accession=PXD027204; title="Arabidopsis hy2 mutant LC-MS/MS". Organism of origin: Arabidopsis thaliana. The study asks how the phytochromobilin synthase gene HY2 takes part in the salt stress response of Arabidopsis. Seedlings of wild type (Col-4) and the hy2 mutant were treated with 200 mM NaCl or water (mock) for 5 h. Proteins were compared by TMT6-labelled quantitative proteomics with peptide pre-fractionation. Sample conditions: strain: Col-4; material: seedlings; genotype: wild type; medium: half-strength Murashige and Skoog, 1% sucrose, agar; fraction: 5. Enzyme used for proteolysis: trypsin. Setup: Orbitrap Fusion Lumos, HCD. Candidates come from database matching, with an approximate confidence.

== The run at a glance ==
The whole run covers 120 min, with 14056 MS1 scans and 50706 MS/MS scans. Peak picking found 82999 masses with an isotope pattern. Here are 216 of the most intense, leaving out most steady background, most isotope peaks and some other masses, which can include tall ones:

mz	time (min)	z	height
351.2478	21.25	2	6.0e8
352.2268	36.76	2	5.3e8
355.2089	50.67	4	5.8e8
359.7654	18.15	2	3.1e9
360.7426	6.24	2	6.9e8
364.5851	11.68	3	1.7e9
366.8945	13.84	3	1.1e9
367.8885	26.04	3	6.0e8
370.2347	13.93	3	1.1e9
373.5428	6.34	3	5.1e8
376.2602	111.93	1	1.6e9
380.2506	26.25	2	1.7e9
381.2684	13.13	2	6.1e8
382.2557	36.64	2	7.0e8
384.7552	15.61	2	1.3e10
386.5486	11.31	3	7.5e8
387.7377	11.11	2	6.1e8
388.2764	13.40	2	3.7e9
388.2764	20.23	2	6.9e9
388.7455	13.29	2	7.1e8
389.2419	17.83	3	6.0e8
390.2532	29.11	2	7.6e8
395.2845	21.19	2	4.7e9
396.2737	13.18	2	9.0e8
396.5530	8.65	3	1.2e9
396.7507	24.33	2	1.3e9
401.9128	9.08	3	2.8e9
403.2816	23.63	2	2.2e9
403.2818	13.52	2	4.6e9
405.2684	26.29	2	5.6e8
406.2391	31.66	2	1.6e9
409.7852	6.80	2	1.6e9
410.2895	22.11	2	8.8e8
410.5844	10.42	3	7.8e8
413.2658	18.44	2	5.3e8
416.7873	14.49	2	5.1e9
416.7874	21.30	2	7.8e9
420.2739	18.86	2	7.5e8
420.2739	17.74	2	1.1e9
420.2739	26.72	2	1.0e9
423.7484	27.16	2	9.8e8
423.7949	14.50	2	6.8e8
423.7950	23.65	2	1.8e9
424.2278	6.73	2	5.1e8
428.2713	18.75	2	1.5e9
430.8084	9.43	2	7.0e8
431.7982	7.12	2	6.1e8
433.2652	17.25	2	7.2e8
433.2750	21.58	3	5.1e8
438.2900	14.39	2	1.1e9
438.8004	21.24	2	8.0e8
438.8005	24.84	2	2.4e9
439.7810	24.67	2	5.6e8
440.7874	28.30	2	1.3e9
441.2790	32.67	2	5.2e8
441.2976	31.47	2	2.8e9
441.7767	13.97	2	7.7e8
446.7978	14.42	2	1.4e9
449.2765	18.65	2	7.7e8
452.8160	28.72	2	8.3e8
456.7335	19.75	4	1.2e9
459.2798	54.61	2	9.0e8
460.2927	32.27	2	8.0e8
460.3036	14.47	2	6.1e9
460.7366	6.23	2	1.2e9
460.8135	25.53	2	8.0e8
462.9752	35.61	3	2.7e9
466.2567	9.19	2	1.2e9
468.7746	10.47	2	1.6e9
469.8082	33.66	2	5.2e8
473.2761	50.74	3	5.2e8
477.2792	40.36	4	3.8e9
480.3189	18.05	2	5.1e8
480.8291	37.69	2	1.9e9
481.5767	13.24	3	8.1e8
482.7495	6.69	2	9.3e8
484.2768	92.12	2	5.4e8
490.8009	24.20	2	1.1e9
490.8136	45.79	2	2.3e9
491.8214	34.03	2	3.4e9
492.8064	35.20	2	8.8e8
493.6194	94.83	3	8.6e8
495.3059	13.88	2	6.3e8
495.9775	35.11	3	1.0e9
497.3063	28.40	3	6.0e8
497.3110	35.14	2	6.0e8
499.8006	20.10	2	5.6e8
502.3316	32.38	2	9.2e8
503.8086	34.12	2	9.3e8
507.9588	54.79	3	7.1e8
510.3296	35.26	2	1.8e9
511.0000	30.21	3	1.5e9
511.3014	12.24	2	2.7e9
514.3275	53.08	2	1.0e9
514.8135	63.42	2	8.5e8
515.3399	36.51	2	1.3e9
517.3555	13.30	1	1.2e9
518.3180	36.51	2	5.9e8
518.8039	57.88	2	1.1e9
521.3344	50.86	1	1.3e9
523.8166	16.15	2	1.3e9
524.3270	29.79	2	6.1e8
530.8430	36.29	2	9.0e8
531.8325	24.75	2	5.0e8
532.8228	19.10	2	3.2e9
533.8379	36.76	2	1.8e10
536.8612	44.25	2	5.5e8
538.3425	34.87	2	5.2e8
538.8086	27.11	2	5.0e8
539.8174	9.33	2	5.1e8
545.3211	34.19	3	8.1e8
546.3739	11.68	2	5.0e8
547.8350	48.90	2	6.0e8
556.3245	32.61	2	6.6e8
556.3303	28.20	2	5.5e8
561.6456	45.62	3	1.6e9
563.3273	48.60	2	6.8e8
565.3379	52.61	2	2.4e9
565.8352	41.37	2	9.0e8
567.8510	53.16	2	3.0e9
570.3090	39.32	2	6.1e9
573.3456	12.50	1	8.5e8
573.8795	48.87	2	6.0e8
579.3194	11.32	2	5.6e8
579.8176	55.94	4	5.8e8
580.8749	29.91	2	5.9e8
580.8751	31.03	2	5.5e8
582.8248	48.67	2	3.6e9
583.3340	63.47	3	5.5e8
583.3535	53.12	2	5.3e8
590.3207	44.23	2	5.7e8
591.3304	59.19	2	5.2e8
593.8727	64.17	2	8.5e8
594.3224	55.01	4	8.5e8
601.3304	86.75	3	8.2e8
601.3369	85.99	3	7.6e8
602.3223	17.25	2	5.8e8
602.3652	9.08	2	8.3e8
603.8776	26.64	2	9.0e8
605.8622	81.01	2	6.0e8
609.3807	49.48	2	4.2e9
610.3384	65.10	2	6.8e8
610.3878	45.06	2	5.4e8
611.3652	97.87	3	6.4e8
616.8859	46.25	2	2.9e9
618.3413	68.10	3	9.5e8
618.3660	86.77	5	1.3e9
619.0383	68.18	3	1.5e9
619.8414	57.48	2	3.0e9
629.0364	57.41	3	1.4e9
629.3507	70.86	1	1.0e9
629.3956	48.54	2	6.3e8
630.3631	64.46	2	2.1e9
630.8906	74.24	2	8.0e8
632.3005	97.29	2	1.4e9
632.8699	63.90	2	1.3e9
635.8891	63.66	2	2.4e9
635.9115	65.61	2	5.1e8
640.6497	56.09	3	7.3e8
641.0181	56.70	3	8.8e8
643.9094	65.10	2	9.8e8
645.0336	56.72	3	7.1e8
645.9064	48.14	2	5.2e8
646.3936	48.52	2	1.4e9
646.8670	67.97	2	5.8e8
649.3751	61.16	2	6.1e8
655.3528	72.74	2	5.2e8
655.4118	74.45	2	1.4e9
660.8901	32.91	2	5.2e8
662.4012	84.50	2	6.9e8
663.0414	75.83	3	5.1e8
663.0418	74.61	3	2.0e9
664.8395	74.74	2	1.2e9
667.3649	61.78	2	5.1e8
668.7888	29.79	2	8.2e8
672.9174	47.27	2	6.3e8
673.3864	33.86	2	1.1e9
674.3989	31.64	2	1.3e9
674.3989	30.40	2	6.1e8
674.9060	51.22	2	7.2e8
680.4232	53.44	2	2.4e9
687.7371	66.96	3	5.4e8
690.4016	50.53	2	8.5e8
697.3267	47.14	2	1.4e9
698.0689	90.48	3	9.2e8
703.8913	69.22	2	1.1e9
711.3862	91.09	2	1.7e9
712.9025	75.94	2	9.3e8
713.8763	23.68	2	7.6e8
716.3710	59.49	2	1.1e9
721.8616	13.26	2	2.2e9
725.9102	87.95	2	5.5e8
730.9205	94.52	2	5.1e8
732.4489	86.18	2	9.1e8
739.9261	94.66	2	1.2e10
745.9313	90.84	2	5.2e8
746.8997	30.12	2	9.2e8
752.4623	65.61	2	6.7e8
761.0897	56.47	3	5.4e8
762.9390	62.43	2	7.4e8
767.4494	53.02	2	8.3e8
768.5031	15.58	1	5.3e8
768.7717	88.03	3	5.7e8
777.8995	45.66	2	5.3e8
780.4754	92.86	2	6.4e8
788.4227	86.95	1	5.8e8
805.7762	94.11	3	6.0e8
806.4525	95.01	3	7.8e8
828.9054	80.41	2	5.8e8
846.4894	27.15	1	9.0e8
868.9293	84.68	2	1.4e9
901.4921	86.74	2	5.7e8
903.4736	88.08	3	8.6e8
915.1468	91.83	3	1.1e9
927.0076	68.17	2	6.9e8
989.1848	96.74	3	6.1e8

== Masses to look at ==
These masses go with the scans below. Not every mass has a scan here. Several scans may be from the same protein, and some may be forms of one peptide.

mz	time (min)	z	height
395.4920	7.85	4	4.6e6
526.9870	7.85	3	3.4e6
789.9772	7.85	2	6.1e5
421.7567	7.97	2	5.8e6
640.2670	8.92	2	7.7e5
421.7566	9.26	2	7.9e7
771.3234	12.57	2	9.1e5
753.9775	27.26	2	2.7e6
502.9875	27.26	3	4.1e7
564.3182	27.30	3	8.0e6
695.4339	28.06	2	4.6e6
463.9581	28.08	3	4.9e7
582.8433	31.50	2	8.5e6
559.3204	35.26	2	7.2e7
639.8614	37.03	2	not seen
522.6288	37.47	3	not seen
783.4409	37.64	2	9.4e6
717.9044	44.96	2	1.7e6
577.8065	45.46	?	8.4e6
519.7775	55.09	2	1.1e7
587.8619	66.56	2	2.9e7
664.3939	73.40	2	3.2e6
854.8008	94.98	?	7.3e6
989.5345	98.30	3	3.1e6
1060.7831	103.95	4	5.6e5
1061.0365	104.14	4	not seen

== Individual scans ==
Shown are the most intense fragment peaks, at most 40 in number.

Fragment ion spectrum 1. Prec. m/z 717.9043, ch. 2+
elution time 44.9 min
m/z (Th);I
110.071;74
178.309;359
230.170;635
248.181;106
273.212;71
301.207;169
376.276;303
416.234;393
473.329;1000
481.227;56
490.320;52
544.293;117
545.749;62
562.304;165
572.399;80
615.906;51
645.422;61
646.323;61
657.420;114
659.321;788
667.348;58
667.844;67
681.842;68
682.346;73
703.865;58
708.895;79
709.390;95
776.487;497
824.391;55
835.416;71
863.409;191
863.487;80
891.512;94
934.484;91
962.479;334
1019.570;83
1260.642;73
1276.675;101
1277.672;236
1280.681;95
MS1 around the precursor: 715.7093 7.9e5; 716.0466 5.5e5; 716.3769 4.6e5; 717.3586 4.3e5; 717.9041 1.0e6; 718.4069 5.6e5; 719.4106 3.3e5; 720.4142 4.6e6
Possible peptides:
- [TMT6plex]-ADQN[Deamidated]GFVPK[TMT6plex] | 99%
Protein: UDP-glycosyltransferase 74D1 (UGT74D1, Q9SKC5)
Peak identities:
* 230.17 = whole tag
* 273.21 = a1
* 301.21 = b1
* 376.28 = y1
* 416.23 = b2
* 473.33 = y2
* 544.29 = b3
* 572.40 = y3
* 659.32 = b4
* 708.90 = parent-H2O++
* 709.39 = parent-NH3++
* 776.49 = y5
* 835.42 = a6
* 863.41 = b6
* 891.51 = y6
* 934.48 = a7
* 962.48 = b7
* 1019.57 = y7

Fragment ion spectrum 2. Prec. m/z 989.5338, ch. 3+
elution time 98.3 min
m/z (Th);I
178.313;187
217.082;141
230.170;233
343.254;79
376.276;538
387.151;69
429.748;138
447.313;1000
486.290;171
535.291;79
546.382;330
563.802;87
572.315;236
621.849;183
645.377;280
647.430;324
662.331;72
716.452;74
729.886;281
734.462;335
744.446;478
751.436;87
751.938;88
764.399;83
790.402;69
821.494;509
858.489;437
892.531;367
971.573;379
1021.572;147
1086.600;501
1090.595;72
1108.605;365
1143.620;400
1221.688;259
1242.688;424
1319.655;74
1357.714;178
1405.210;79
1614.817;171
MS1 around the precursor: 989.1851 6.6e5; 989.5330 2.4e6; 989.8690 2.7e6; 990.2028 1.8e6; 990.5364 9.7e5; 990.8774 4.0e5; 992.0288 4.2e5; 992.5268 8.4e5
Possible peptides:
- [TMT6plex]-LSTNVNLDGVDTSSILSEASSTVAK[TMT6plex] | 99%
Protein: hypothetical protein (AT9943_LOCUS18056, A0A7G2F4B9)
Peak identities:
* 217.08 = int(DT)
* 230.17 = whole tag
* 343.25 = b1
* 376.28 = y1
* 387.15 = int(DGVD)
* 447.31 = y2
* 546.38 = y3
* 645.38 = b4
* 647.43 = y4
* 716.45 = y5-H2O
* 734.46 = y5
* 744.45 = b5
* 821.49 = y6
* 858.49 = b6
* 892.53 = y7
* 971.57 = b7
* 1021.57 = y8
* 1086.60 = b8
* 1090.60 = y9-H2O
* 1108.61 = y9
* 1143.62 = b9
* 1221.69 = y10
* 1242.69 = b10
* 1357.71 = b11
* 1614.82 = b14-H2O

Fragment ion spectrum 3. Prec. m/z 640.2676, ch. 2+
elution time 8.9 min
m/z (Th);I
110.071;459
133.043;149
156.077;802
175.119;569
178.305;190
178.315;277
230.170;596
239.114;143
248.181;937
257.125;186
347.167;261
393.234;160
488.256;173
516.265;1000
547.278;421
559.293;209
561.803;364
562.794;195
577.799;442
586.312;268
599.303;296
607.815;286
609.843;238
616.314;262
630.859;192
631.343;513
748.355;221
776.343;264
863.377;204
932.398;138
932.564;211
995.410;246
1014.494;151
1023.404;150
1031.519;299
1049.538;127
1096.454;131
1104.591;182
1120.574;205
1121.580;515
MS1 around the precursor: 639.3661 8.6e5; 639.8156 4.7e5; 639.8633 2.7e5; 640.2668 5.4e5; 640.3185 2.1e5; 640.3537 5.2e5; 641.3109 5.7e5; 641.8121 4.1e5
Possible peptides:
- [TMT6plex]-EEAGC[Carbamidomethyl]SC[Carbamidomethyl]TH | 95%
Protein: Molybdopterin biosynthesis protein CNX1 (CNX1, Q39054)
Peak identities:
* 110.07 = Imm-H
* 133.04 = Imm-C(cam)
* 156.08 = y1
* 230.17 = whole tag
* 239.11 = y2-H2O
* 257.13 = y2
* 488.26 = b2
* 559.29 = b3
* 616.31 = b4
* 748.36 = a5
* 776.34 = b5
* 863.38 = b6
* 995.41 = a7
* 1023.40 = b7

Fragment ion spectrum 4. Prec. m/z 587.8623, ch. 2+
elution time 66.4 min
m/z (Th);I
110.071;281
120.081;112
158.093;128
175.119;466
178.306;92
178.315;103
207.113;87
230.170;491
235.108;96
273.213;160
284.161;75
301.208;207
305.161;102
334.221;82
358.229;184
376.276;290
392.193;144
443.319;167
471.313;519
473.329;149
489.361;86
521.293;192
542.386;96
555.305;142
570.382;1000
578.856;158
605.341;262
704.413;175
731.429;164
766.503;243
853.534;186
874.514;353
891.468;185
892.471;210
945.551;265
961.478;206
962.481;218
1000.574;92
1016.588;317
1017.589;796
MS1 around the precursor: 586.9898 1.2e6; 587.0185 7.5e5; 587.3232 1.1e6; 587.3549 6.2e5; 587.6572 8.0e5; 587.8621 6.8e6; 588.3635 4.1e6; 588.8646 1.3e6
Possible peptides:
- [TMT6plex]-AGIVPVSFR | 90%
- [TMT6plex]-AGIVPVAYR | 5%
Protein: Expansin-A6 (EXPA6, Q38865) (or a close relative)
Peak identities for the leading candidate:
* 120.08 = Imm-F
* 158.09 = y1-NH3
* 175.12 = y1
* 207.11 = int(SF-CO)
* 230.17 = whole tag
* 235.11 = int(SF)
* 273.21 = a1
* 284.16 = int(PVS)
* 301.21 = b1
* 305.16 = y2-NH3
* 358.23 = b2
* 392.19 = y3-NH3
* 443.32 = a3
* 471.31 = b3
* 542.39 = a4
* 570.38 = b4
* 578.86 = parent-H2O++
* 605.34 = y5
* 704.41 = y6
* 766.50 = b6
* 853.53 = b7
* 874.51 = y8

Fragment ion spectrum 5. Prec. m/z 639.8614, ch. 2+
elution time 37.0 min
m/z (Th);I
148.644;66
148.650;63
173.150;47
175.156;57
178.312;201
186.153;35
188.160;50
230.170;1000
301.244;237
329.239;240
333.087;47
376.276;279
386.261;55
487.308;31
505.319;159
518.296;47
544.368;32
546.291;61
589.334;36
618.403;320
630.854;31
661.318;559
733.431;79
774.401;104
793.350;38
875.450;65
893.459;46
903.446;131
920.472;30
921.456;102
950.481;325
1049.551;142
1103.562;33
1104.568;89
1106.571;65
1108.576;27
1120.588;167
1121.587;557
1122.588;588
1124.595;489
Possible peptides:
- [TMT6plex]-VGC[Carbamidomethyl]DIEK[TMT6plex] | 99%
Protein: Molybdopterin biosynthesis protein CNX1 (CNX1, Q39054)
Peak identities:
* 230.17 = whole tag
* 301.24 = a1
* 329.24 = b1
* 333.09 = int(GC[Carbamidomethyl]D)
* 376.28 = y1
* 386.26 = b2
* 487.31 = y2-H2O
* 505.32 = y2
* 518.30 = a3
* 546.29 = b3
* 618.40 = y3
* 630.85 = parent-H2O++
* 661.32 = b4
* 733.43 = y4
* 774.40 = b5
* 875.45 = y5-H2O
* 893.46 = y5
* 903.45 = b6
* 950.48 = y6

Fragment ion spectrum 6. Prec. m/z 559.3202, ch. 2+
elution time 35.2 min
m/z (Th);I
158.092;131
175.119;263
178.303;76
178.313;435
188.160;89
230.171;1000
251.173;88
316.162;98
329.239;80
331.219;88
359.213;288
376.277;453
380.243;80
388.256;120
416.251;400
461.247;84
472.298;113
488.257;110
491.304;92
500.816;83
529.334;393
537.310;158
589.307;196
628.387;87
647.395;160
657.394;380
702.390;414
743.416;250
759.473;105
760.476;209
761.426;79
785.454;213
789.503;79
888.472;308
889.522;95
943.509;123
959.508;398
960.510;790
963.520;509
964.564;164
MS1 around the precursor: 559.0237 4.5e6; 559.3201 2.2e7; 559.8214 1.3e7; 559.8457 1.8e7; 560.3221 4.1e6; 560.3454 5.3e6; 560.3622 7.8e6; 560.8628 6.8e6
Possible peptides:
- [TMT6plex]-WIQQTGR | 98%
Protein: Phosphoribosylformylglycinamidine cyclo-ligase, chloroplastic (PUR5, Q05728)
Peak identities:
* 158.09 = y1-NH3
* 175.12 = y1
* 230.17 = whole tag
* 316.16 = y3-NH3
* 388.26 = a1
* 416.25 = b1
* 461.25 = y4
* 529.33 = b2
* 589.31 = y5
* 657.39 = b3
* 702.39 = y6
* 785.45 = b4

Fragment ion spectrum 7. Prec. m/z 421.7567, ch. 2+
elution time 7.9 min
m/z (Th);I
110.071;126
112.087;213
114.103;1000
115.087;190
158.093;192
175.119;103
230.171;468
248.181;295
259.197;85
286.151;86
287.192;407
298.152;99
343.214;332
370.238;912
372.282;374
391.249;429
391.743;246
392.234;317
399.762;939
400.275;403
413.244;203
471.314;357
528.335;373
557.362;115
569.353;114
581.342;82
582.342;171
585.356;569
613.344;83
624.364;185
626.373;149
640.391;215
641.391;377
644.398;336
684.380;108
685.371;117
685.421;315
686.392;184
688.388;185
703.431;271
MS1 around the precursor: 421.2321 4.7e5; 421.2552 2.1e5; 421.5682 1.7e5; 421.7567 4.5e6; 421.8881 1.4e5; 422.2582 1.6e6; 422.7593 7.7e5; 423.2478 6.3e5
Possible peptides: no reliable match

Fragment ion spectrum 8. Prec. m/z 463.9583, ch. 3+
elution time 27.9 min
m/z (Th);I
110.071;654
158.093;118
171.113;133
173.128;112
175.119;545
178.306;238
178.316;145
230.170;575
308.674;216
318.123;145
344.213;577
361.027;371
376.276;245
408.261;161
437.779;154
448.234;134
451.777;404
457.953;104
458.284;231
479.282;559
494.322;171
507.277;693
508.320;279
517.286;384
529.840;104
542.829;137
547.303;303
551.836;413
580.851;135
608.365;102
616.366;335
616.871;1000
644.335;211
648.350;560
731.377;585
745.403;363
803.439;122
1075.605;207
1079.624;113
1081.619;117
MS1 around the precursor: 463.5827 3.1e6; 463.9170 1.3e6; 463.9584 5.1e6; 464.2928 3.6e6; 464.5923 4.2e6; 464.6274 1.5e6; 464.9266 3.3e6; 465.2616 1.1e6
Possible peptides:
- [TMT6plex]-K[TMT6plex]NNSLSLR | 50%
- [TMT6plex]-K[TMT6plex]NNSISLR | 50%
Protein: Large ribosomal subunit protein eL15z (RPL15A, O23515) (or a close relative)
Peak identities for the leading candidate:
* 158.09 = y1-NH3
* 175.12 = y1
* 230.17 = whole tag
* 408.26 = b3++
* 451.78 = b4++
* 457.95 = parent-H2O+++
* 458.28 = parent-NH3+++
* 508.32 = b5++
* 542.83 = b6-H2O++
* 551.84 = b6++
* 803.44 = y7
Probable second peptide in the scan: [TMT6plex]-NYHPTVIC[Carbamidomethyl]R, charge 3, m/z 463.58; its peaks: y3 448.23, b2 507.28, y4 547.30, b3 644.34, y5 648.35, y6 745.40

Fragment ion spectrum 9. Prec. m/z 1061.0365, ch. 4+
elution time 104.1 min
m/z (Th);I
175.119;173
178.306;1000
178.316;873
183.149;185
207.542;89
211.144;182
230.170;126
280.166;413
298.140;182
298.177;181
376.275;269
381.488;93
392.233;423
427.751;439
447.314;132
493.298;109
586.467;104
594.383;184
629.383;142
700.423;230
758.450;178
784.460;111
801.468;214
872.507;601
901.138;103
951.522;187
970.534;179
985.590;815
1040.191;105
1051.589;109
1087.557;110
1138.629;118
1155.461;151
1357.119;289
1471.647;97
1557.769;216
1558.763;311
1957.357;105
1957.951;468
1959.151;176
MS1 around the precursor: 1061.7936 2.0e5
Possible peptides:
- [TMT6plex]-AITGGATALPLSFVPIDDGFEEDHPSTDTSPDYFAK[TMT6plex] as its M+1 isotope | 90%
Protein: UDP-glycosyltransferase 74D1 (UGT74D1, Q9SKC5)
Peak identities:
* 230.17 = whole tag
* 280.17 = int(PLS-H2O)
* 298.18 = int(PLS)
* 376.28 = y1
* 447.31 = y2
* 594.38 = y3
* 629.38 = b5
* 700.42 = b6
* 801.47 = b7
* 872.51 = b8
* 951.52 = y6-H2O
* 985.59 = b9
* 1557.77 = y12
* 1558.76 = y12 isotope

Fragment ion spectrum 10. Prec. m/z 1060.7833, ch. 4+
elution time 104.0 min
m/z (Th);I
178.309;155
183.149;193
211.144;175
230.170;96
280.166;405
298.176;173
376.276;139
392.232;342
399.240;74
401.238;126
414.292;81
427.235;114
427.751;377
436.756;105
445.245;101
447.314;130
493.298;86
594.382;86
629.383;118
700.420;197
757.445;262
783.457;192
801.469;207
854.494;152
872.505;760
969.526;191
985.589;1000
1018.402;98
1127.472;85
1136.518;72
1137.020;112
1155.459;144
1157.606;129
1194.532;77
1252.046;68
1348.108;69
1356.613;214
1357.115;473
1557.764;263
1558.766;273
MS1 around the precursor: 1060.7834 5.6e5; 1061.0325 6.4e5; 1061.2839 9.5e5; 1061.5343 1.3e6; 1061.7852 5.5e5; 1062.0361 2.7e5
Possible peptides:
- [TMT6plex]-AITGGATALPLSFVPIDDGFEEDHPSTDTSPDYFAK[TMT6plex] | 90%
Protein: UDP-glycosyltransferase 74D1 (UGT74D1, Q9SKC5)
Peak identities:
* 183.15 = int(LP-CO)
* 211.14 = int(LP)
* 230.17 = whole tag
* 280.17 = int(PLS-H2O)
* 298.18 = int(PLS)
* 376.28 = y1
* 414.29 = b2
* 445.25 = int(PLSF)
* 447.31 = y2
* 594.38 = y3
* 629.38 = b5
* 700.42 = b6
* 757.45 = y4
* 783.46 = b7-H2O
* 801.47 = b7
* 854.49 = b8-H2O
* 872.51 = b8
* 969.53 = y6
* 985.59 = b9
* 1136.52 = y18++
* 1137.02 = y18++ isotope
* 1157.61 = y8
* 1348.11 = y22-NH3++
* 1356.61 = y22++
* 1357.12 = y22++ isotope
* 1557.76 = y12
* 1558.77 = y12 isotope

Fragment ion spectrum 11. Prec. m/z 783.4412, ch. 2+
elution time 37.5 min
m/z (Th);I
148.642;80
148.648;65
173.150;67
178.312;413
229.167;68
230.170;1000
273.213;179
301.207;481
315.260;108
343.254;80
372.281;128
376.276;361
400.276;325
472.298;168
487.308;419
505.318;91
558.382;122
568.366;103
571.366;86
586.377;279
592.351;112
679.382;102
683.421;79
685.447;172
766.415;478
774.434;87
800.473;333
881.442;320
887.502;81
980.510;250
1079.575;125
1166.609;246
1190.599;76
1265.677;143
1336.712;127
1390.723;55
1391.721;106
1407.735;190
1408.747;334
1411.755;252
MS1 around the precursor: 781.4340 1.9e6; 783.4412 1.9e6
Possible peptides:
- [TMT6plex]-AVSVVDSSSEK[TMT6plex] | 99%
Protein: Molybdopterin biosynthesis protein CNX1 (CNX1, Q39054)
Peak identities:
* 230.17 = whole tag
* 273.21 = a1
* 301.21 = b1
* 372.28 = a2
* 376.28 = y1
* 400.28 = b2
* 487.31 = b3
* 505.32 = y2
* 558.38 = a4
* 568.37 = b4-H2O
* 586.38 = b4
* 592.35 = y3
* 679.38 = y4
* 685.45 = b5
* 766.42 = y5
* 774.43 = parent-H2O++
* 800.47 = b6
* 881.44 = y6
* 887.50 = b7
* 980.51 = y7
* 1079.58 = y8
* 1166.61 = y9
* 1265.68 = y10

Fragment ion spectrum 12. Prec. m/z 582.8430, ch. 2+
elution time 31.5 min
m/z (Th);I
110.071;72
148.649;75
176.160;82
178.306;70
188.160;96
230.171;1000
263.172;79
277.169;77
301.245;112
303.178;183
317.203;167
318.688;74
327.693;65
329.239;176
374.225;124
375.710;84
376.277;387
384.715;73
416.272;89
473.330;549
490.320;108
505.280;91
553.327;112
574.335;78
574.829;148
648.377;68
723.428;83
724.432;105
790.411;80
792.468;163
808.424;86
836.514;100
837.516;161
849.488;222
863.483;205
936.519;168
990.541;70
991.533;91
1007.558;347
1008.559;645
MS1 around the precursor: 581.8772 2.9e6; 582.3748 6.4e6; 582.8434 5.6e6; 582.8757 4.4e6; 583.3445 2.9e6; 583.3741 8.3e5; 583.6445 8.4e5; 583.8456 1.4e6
Possible peptides:
- [TMT6plex]-SGPGFNK[TMT6plex] | 90%
Protein: F10B6.11 (Q9LQV9)
Peak identities:
* 230.17 = whole tag
* 317.20 = b1
* 374.23 = b2
* 376.28 = y1
* 490.32 = y2
* 574.34 = parent-NH3++

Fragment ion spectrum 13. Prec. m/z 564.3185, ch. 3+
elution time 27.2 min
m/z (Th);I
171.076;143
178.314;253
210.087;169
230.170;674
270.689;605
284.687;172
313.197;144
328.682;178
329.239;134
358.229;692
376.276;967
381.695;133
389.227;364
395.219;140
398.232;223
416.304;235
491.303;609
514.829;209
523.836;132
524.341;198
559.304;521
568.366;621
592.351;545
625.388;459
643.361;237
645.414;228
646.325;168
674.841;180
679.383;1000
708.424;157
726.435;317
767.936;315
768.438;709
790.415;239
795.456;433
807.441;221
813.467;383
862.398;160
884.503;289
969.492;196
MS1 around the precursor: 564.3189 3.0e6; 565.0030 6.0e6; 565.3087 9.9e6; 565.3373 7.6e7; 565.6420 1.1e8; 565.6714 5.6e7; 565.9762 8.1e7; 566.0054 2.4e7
Possible peptides:
- [TMT6plex]-QPIGTSAQSTDK[TMT6plex] | 99%
Protein: Probable aquaporin PIP1-4 (PIP1.4, Q39196)
Peak identities:
* 230.17 = whole tag
* 358.23 = b1
* 376.28 = y1
* 395.22 = y5-H2O++
* 491.30 = y2
* 568.37 = b3
* 592.35 = y3
* 625.39 = b4
* 679.38 = y4
* 708.42 = b5-H2O
* 726.44 = b5
* 790.42 = y5-NH3
* 795.46 = b6-H2O
* 807.44 = y5
* 813.47 = b6
* 884.50 = b7

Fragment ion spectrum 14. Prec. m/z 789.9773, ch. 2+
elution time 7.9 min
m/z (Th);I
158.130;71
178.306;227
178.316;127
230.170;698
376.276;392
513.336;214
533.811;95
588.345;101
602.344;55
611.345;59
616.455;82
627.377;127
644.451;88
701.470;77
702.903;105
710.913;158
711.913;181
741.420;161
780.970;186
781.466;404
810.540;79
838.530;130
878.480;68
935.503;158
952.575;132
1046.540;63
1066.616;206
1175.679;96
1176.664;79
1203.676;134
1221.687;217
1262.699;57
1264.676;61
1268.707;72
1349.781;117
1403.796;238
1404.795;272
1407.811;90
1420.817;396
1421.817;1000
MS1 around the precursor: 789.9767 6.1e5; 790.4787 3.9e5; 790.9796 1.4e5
Possible peptides:
- [TMT6plex]-GK[TMT6plex]GHNNHK[TMT6plex] | 99%
Protein: Large ribosomal subunit protein eL15z (RPL15A, O23515) (or a close relative)
Peak identities:
* 230.17 = whole tag
* 376.28 = y1
* 513.34 = y2
* 533.81 = b6++
* 602.34 = b7++
* 616.46 = a2
* 627.38 = y3
* 644.45 = b2
* 701.47 = b3
* 741.42 = y4
* 780.97 = parent-H2O++
* 781.47 = parent-NH3++
* 810.54 = a4
* 838.53 = b4
* 878.48 = y5
* 935.50 = y6
* 952.58 = b5
* 1066.62 = b6
* 1175.68 = a7
* 1203.68 = b7

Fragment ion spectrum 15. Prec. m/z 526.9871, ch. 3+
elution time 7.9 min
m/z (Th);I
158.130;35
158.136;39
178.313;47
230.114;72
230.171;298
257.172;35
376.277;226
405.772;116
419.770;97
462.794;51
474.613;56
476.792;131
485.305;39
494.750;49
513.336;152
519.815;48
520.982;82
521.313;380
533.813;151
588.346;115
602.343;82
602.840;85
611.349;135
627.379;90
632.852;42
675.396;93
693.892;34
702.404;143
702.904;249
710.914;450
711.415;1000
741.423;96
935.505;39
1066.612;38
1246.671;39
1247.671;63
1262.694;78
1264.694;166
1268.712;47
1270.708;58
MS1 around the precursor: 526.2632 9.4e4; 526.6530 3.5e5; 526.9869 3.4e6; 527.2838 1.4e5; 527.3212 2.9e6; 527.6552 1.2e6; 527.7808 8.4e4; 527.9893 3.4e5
The same neutral mass as scan 14, at another charge and at about the same time. Recurring here: scan 14's b6, b6++, b7++, y1, y2, y3, y4 and y6.
Possible peptides:
- [TMT6plex]-GK[TMT6plex]GHNNHK[TMT6plex] | 99%
Protein: Large ribosomal subunit protein eL15z (RPL15A, O23515) (or a close relative)
Peak identities:
* 230.17 = whole tag
* 257.17 = y2++
* 376.28 = y1
* 419.77 = b4++
* 476.79 = b5++
* 513.34 = y2
* 520.98 = parent-H2O+++
* 521.31 = parent-NH3+++
* 533.81 = b6++
* 602.34 = b7++
* 602.84 = b7++ isotope
* 627.38 = y3
* 741.42 = y4
* 935.51 = y6
* 1066.61 = b6

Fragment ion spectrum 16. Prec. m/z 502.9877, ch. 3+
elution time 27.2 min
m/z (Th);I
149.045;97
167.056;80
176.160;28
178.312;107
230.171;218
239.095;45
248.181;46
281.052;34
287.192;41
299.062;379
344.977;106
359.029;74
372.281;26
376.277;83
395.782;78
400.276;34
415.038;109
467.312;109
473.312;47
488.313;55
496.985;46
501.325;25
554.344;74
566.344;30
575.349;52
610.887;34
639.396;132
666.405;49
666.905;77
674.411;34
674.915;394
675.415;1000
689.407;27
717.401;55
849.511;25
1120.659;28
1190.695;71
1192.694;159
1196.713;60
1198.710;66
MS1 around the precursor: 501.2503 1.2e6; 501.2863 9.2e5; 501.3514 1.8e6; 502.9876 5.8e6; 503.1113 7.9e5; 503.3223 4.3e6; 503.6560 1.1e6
Possible peptides:
- [TMT6plex]-GLTSEGK[TMT6plex]K[TMT6plex] | 90%
Protein: Large ribosomal subunit protein eL15z (RPL15A, O23515) (or a close relative)
Peak identities:
* 230.17 = whole tag
* 287.19 = b1
* 372.28 = a2
* 376.28 = y1
* 395.78 = y3++
* 400.28 = b2
* 496.99 = parent-H2O+++
* 501.33 = b3
* 554.34 = y6++
* 566.34 = b7++
* 610.89 = y7++
* 689.41 = a5
* 717.40 = b5

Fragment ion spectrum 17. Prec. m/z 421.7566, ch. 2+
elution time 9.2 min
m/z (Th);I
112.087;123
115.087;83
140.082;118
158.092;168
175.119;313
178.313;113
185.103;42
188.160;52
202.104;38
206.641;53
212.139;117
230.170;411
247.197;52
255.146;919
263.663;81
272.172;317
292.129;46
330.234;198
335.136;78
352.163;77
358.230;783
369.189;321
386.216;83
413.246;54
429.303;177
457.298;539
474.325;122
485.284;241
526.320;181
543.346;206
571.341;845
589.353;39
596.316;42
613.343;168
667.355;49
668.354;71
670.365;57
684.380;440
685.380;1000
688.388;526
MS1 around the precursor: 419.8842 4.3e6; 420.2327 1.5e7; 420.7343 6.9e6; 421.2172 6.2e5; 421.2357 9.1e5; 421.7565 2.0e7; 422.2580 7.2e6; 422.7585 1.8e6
Possible peptides: unassigned

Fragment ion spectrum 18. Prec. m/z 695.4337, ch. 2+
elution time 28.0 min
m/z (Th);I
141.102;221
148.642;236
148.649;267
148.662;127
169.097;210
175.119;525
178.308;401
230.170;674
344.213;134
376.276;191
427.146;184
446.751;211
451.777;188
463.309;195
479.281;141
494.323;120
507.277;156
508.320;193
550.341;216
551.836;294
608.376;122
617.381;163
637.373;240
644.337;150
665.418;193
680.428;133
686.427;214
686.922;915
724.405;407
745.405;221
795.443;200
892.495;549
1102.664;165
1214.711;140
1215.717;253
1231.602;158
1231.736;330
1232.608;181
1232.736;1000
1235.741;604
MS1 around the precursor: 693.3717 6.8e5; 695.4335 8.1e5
Possible peptides:
- [TMT6plex]-K[TMT6plex]NNSLSLR | 45%
- [TMT6plex]-K[TMT6plex]NNSISLR | 45%
Protein: Large ribosomal subunit protein eL15z (RPL15A, O23515) (or a close relative)
Peak identities for the leading candidate:
* 175.12 = y1
* 230.17 = whole tag
* 451.78 = b4++
* 508.32 = b5++
* 551.84 = b6++
* 608.38 = b7++
* 686.43 = parent-H2O++
* 686.92 = parent-NH3++
* 1102.66 = b6

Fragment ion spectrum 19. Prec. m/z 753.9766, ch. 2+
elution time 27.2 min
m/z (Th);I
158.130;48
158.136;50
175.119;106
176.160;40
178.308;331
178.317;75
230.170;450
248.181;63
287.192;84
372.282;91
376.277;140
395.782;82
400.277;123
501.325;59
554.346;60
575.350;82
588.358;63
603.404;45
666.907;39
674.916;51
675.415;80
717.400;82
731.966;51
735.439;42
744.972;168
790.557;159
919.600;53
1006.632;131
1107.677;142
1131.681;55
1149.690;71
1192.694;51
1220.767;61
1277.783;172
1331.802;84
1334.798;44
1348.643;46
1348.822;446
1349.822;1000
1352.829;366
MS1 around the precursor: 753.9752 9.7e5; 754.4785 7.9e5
The same neutral mass as scan 16, at another charge and at about the same time. The peaks in common include that scan's b1, b2, b3, b5, y1 and y6++.
Possible peptides:
- [TMT6plex]-GLTSEGK[TMT6plex]K[TMT6plex] | 99%
Protein: Large ribosomal subunit protein eL15z (RPL15A, O23515) (or a close relative)
Peak identities:
* 230.17 = whole tag
* 287.19 = b1
* 372.28 = a2
* 376.28 = y1
* 400.28 = b2
* 501.33 = b3
* 554.35 = y6++
* 588.36 = b4
* 717.40 = b5
* 744.97 = parent-H2O++
* 790.56 = y3
* 919.60 = y4
* 1006.63 = y5
* 1107.68 = y6
* 1131.68 = b7
* 1220.77 = y7

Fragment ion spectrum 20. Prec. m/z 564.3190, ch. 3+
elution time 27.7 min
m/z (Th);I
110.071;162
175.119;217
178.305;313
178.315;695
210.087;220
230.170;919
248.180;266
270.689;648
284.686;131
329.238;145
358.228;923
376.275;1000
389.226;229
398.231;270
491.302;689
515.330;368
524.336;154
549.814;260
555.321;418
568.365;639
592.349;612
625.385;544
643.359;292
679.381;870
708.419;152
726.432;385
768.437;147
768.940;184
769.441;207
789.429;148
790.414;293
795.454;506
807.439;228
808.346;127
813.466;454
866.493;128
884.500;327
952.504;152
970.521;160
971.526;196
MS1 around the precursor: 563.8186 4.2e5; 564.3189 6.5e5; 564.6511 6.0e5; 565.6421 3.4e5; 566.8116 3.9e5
Same precursor as scan 13. The peaks in common include scan 13's b5, b6, b7, y1, y2, y3, y4 and y5.
Possible peptides:
- [TMT6plex]-QPIGTSAQSTDK[TMT6plex] | 99%
Protein: Probable aquaporin PIP1-4 (PIP1.4, Q39196)
Peak identities:
* 230.17 = whole tag
* 358.23 = b1
* 376.28 = y1
* 491.30 = y2
* 568.37 = b3
* 592.35 = y3
* 625.39 = b4
* 679.38 = y4
* 708.42 = b5-H2O
* 726.43 = b5
* 789.43 = y5-H2O
* 790.41 = y5-NH3
* 795.45 = b6-H2O
* 807.44 = y5
* 813.47 = b6
* 866.49 = b7-H2O
* 884.50 = b7

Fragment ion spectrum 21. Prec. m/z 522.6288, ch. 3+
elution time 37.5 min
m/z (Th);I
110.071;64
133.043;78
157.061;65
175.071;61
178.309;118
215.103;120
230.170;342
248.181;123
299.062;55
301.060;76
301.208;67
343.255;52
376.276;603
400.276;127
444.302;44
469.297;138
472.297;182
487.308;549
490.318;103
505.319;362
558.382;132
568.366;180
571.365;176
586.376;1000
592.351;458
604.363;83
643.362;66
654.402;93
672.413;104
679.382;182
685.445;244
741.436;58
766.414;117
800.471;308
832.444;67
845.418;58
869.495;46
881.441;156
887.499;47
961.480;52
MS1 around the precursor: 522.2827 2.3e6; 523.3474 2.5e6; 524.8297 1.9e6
Same neutral mass as scan 11, in a different charge state and at about the same time. Recurring here: scan 11's b6, b7, y1, y2, y3, y4, y5 and y6.
Possible peptides:
- [TMT6plex]-AVSVVDSSSEK[TMT6plex] | 90%
Protein: Molybdopterin biosynthesis protein CNX1 (CNX1, Q39054)
Peak identities:
* 157.06 = int(SS-H2O)
* 175.07 = int(SS)
* 215.10 = int(VD)
* 230.17 = whole tag
* 301.21 = b1
* 376.28 = y1
* 400.28 = b2
* 469.30 = b3-H2O
* 487.31 = b3
* 505.32 = y2
* 558.38 = a4
* 568.37 = b4-H2O
* 586.38 = b4
* 592.35 = y3
* 679.38 = y4
* 685.45 = b5
* 766.41 = y5
* 800.47 = b6
* 869.50 = b7-H2O
* 881.44 = y6
* 887.50 = b7

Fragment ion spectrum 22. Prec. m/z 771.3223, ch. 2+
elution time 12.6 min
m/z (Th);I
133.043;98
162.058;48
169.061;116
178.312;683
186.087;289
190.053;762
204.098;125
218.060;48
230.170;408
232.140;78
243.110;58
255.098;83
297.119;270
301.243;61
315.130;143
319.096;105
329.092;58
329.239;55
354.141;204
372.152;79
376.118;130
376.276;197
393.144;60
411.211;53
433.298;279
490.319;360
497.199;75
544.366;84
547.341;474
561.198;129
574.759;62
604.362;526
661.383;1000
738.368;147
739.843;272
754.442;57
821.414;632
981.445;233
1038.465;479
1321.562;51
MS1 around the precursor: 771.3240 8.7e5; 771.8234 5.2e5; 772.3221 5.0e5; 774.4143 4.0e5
Possible peptides:
- [Acetyl]-M[Oxidation]EGQGC[Carbamidomethyl]C[Carbamidomethyl]GGGGGK[TMT6plex] | 99%
Protein: Molybdopterin biosynthesis protein CNX1 (CNX1, Q39054)
Peak identities:
* 133.04 = Imm-C(cam)
* 162.06 = a1
* 186.09 = int(GQ)
* 190.05 = b1
* 218.06 = int(GC[Carbamidomethyl])
* 230.17 = whole tag
* 243.11 = int(GQG)
* 255.10 = b2-CH4SO
* 297.12 = int(EGQ-H2O)
* 315.13 = int(EGQ)
* 319.10 = b2
* 372.15 = int(EGQG)
* 376.12 = b3
* 376.28 = y1
* 411.21 = y7++
* 433.30 = y2
* 490.32 = y3
* 497.20 = b5-CH4SO
* 547.34 = y4
* 561.20 = b5
* 604.36 = y5
* 661.38 = y6
* 821.41 = y7
* 981.45 = y8
* 1038.47 = y9

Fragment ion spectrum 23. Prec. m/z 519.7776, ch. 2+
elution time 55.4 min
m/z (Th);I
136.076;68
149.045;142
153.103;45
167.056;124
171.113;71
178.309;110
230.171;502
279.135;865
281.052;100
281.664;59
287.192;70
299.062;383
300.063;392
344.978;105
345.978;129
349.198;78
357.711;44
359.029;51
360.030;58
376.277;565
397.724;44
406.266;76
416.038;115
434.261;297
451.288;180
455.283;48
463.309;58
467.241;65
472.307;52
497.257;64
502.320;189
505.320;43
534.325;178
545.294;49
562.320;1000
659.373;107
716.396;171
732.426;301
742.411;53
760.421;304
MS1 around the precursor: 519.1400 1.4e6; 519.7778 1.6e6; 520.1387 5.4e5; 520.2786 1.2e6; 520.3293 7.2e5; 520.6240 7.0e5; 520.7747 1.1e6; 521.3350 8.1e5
Possible peptides:
- [TMT6plex]-GFQPTPY | 95%
Protein: Probable aquaporin PIP1-4 (PIP1.4, Q39196)
Peak identities:
* 136.08 = Imm-Y
* 230.17 = whole tag
* 279.14 = y2
* 287.19 = b1
* 406.27 = a2
* 434.26 = b2
* 534.33 = a3
* 545.29 = b3-NH3
* 562.32 = b3
* 659.37 = b4
* 732.43 = a5
* 742.41 = b5-H2O
* 760.42 = b5

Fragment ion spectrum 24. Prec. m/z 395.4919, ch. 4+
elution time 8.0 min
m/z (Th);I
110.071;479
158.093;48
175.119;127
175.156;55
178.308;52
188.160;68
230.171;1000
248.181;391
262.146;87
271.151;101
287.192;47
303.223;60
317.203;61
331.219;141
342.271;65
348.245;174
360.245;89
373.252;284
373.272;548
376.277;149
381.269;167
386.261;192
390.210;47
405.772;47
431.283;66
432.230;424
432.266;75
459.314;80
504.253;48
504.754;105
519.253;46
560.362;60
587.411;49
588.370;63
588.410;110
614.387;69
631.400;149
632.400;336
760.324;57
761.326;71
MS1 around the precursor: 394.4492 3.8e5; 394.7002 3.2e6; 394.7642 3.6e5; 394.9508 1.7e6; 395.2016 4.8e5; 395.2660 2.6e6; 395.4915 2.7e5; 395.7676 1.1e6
Possible peptides:
- [TMT6plex]-GK[TMT6plex]GHNNHK[TMT6plex] | 90%
Protein: Large ribosomal subunit protein eL15z (RPL15A, O23515) (or a close relative)
Peak identities:
* 110.07 = Imm-H
* 230.17 = whole tag
* 287.19 = b1
* 376.28 = y1

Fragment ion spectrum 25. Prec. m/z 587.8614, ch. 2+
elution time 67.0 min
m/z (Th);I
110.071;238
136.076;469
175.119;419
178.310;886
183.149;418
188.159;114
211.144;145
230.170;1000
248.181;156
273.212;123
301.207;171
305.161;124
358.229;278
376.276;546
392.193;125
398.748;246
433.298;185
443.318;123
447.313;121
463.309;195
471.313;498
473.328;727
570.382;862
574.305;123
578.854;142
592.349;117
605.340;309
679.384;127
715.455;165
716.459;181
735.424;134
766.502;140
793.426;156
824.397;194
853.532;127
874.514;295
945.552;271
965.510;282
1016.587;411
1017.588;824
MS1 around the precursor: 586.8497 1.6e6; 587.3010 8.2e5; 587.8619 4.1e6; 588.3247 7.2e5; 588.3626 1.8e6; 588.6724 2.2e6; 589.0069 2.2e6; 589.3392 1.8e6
Same precursor as scan 4. The peaks in common include that scan's b2, b3, b4, b6, b7, y1, y5 and y8.
Possible peptides:
- [TMT6plex]-AGIVPVSFR | 85%
- [TMT6plex]-AGIVPVAYR | 10%
Protein: Expansin-A6 (EXPA6, Q38865) (or a close relative)
Peak identities for the leading candidate:
* 175.12 = y1
* 230.17 = whole tag
* 273.21 = a1
* 301.21 = b1
* 305.16 = y2-NH3
* 358.23 = b2
* 392.19 = y3-NH3
* 443.32 = a3
* 471.31 = b3
* 570.38 = b4
* 578.85 = parent-H2O++
* 605.34 = y5
* 766.50 = b6
* 853.53 = b7
* 874.51 = y8

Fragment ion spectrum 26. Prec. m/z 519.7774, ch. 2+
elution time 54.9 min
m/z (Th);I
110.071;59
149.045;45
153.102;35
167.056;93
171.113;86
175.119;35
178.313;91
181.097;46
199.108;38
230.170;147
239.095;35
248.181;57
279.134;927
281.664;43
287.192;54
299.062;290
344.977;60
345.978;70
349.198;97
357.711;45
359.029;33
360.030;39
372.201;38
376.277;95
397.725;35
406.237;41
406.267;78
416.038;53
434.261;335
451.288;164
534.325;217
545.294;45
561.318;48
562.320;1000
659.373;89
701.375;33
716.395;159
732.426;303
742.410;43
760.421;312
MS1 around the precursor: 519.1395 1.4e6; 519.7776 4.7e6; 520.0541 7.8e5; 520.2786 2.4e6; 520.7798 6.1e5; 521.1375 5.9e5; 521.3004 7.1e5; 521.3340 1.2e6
The same precursor as scan 23. The peaks in common include scan 23's b1, b2, b3, b4, b5 and y2.
Possible peptides:
- [TMT6plex]-GFQPTPY | 95%
Protein: Probable aquaporin PIP1-4 (PIP1.4, Q39196)
Peak identities:
* 171.11 = int(PT-CO)
* 181.10 = int(PT-H2O)
* 199.11 = int(PT)
* 230.17 = whole tag
* 279.13 = y2
* 287.19 = b1
* 406.27 = a2
* 434.26 = b2
* 534.33 = a3
* 545.29 = b3-NH3
* 562.32 = b3
* 659.37 = b4
* 732.43 = a5
* 742.41 = b5-H2O
* 760.42 = b5

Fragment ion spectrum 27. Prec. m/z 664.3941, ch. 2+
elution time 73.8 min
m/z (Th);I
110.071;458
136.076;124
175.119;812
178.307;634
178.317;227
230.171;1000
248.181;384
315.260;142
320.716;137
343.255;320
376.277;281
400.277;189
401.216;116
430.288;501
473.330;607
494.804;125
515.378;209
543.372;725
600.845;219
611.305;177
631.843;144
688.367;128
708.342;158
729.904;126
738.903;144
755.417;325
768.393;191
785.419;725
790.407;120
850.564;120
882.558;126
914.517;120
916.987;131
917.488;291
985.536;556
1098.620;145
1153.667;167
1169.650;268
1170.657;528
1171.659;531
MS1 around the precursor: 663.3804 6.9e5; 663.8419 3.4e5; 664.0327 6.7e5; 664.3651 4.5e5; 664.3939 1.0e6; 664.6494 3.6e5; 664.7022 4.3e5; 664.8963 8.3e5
Possible peptides:
- [TMT6plex]-LSLPPLTSDR | 99%
Protein: Ribosome-recycling factor, chloroplastic (RRF, Q9M1X0)
Peak identities:
* 175.12 = y1
* 230.17 = whole tag
* 315.26 = a1
* 343.26 = b1
* 430.29 = b2
* 515.38 = a3
* 543.37 = b3
* 611.31 = int(PPLTSD)
* 688.37 = y6
* 768.39 = y7-NH3
* 785.42 = y7
* 850.56 = b6
* 985.54 = y9
* 1153.67 = b9

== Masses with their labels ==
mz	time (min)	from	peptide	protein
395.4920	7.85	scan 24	[TMT6plex]-GK[TMT6plex]GHNNHK[TMT6plex]	RPL15A (or a close relative)
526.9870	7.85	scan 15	[TMT6plex]-GK[TMT6plex]GHNNHK[TMT6plex]	RPL15A (or a close relative)
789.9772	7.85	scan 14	[TMT6plex]-GK[TMT6plex]GHNNHK[TMT6plex]	RPL15A (or a close relative)
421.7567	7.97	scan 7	unknown	-
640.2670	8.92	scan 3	[TMT6plex]-EEAGC[Carbamidomethyl]SC[Carbamidomethyl]TH	CNX1
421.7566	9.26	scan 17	unknown	-
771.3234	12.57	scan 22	[Acetyl]-M[Oxidation]EGQGC[Carbamidomethyl]C[Carbamidomethyl]GGGGGK[TMT6plex]	CNX1
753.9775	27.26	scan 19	[TMT6plex]-GLTSEGK[TMT6plex]K[TMT6plex]	RPL15A (or a close relative)
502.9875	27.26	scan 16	[TMT6plex]-GLTSEGK[TMT6plex]K[TMT6plex]	RPL15A (or a close relative)
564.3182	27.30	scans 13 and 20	[TMT6plex]-QPIGTSAQSTDK[TMT6plex]	PIP1.4
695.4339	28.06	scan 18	[TMT6plex]-K[TMT6plex]NNSLSLR (I or L uncertain)	RPL15A (or a close relative)
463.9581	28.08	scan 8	[TMT6plex]-K[TMT6plex]NNSLSLR (I or L uncertain)	RPL15A (or a close relative)
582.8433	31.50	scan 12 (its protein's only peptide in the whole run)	[TMT6plex]-SGPGFNK[TMT6plex]	F10B6.11 (Q9LQV9) (rests on one peptide)
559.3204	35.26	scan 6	[TMT6plex]-WIQQTGR	PUR5
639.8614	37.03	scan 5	[TMT6plex]-VGC[Carbamidomethyl]DIEK[TMT6plex]	CNX1
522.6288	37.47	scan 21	[TMT6plex]-AVSVVDSSSEK[TMT6plex]	CNX1
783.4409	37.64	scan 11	[TMT6plex]-AVSVVDSSSEK[TMT6plex]	CNX1
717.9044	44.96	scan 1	[TMT6plex]-ADQN[Deamidated]GFVPK[TMT6plex]	UGT74D1
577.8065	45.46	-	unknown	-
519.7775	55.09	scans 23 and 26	[TMT6plex]-GFQPTPY	PIP1.4
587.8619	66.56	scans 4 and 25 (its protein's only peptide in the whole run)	[TMT6plex]-AGIVPVSFR	EXPA6 (or a close relative) (rests on one peptide)
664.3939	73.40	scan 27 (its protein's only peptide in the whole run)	[TMT6plex]-LSLPPLTSDR	RRF (rests on one peptide)
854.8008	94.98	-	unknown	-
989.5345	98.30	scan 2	[TMT6plex]-LSTNVNLDGVDTSSILSEASSTVAK[TMT6plex]	hypothetical protein (A0A7G2F4B9)
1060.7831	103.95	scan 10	[TMT6plex]-AITGGATALPLSFVPIDDGFEEDHPSTDTSPDYFAK[TMT6plex]	UGT74D1
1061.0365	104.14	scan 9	[TMT6plex]-AITGGATALPLSFVPIDDGFEEDHPSTDTSPDYFAK[TMT6plex] as its M+1 isotope	UGT74D1

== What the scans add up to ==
- Scans 1, 9 and 10: 2 peptides of UDP-glycosyltransferase 74D1 (UGT74D1, Q9SKC5). These scans cover residues 53-88 and 393-401 of its 456 residues.
- Scans 3, 5, 11, 21 and 22: 4 peptides of Molybdopterin biosynthesis protein CNX1 (CNX1, Q39054). These scans cover residues 1-13, 152-158, 491-501 and 662-670 of its 670 residues.
- Scans 8, 14, 15, 16, 18, 19 and 24: 3 peptides of Large ribosomal subunit protein eL15z (RPL15A, O23515). These scans cover residues 163-170, 176-183 and 194-201 of its 204 residues. Each could also come from a close relative.
- Scans 13, 20, 23 and 26: 2 peptides of Probable aquaporin PIP1-4 (PIP1.4, Q39196). These scans cover residues 19-30 and 153-159 of its 287 residues.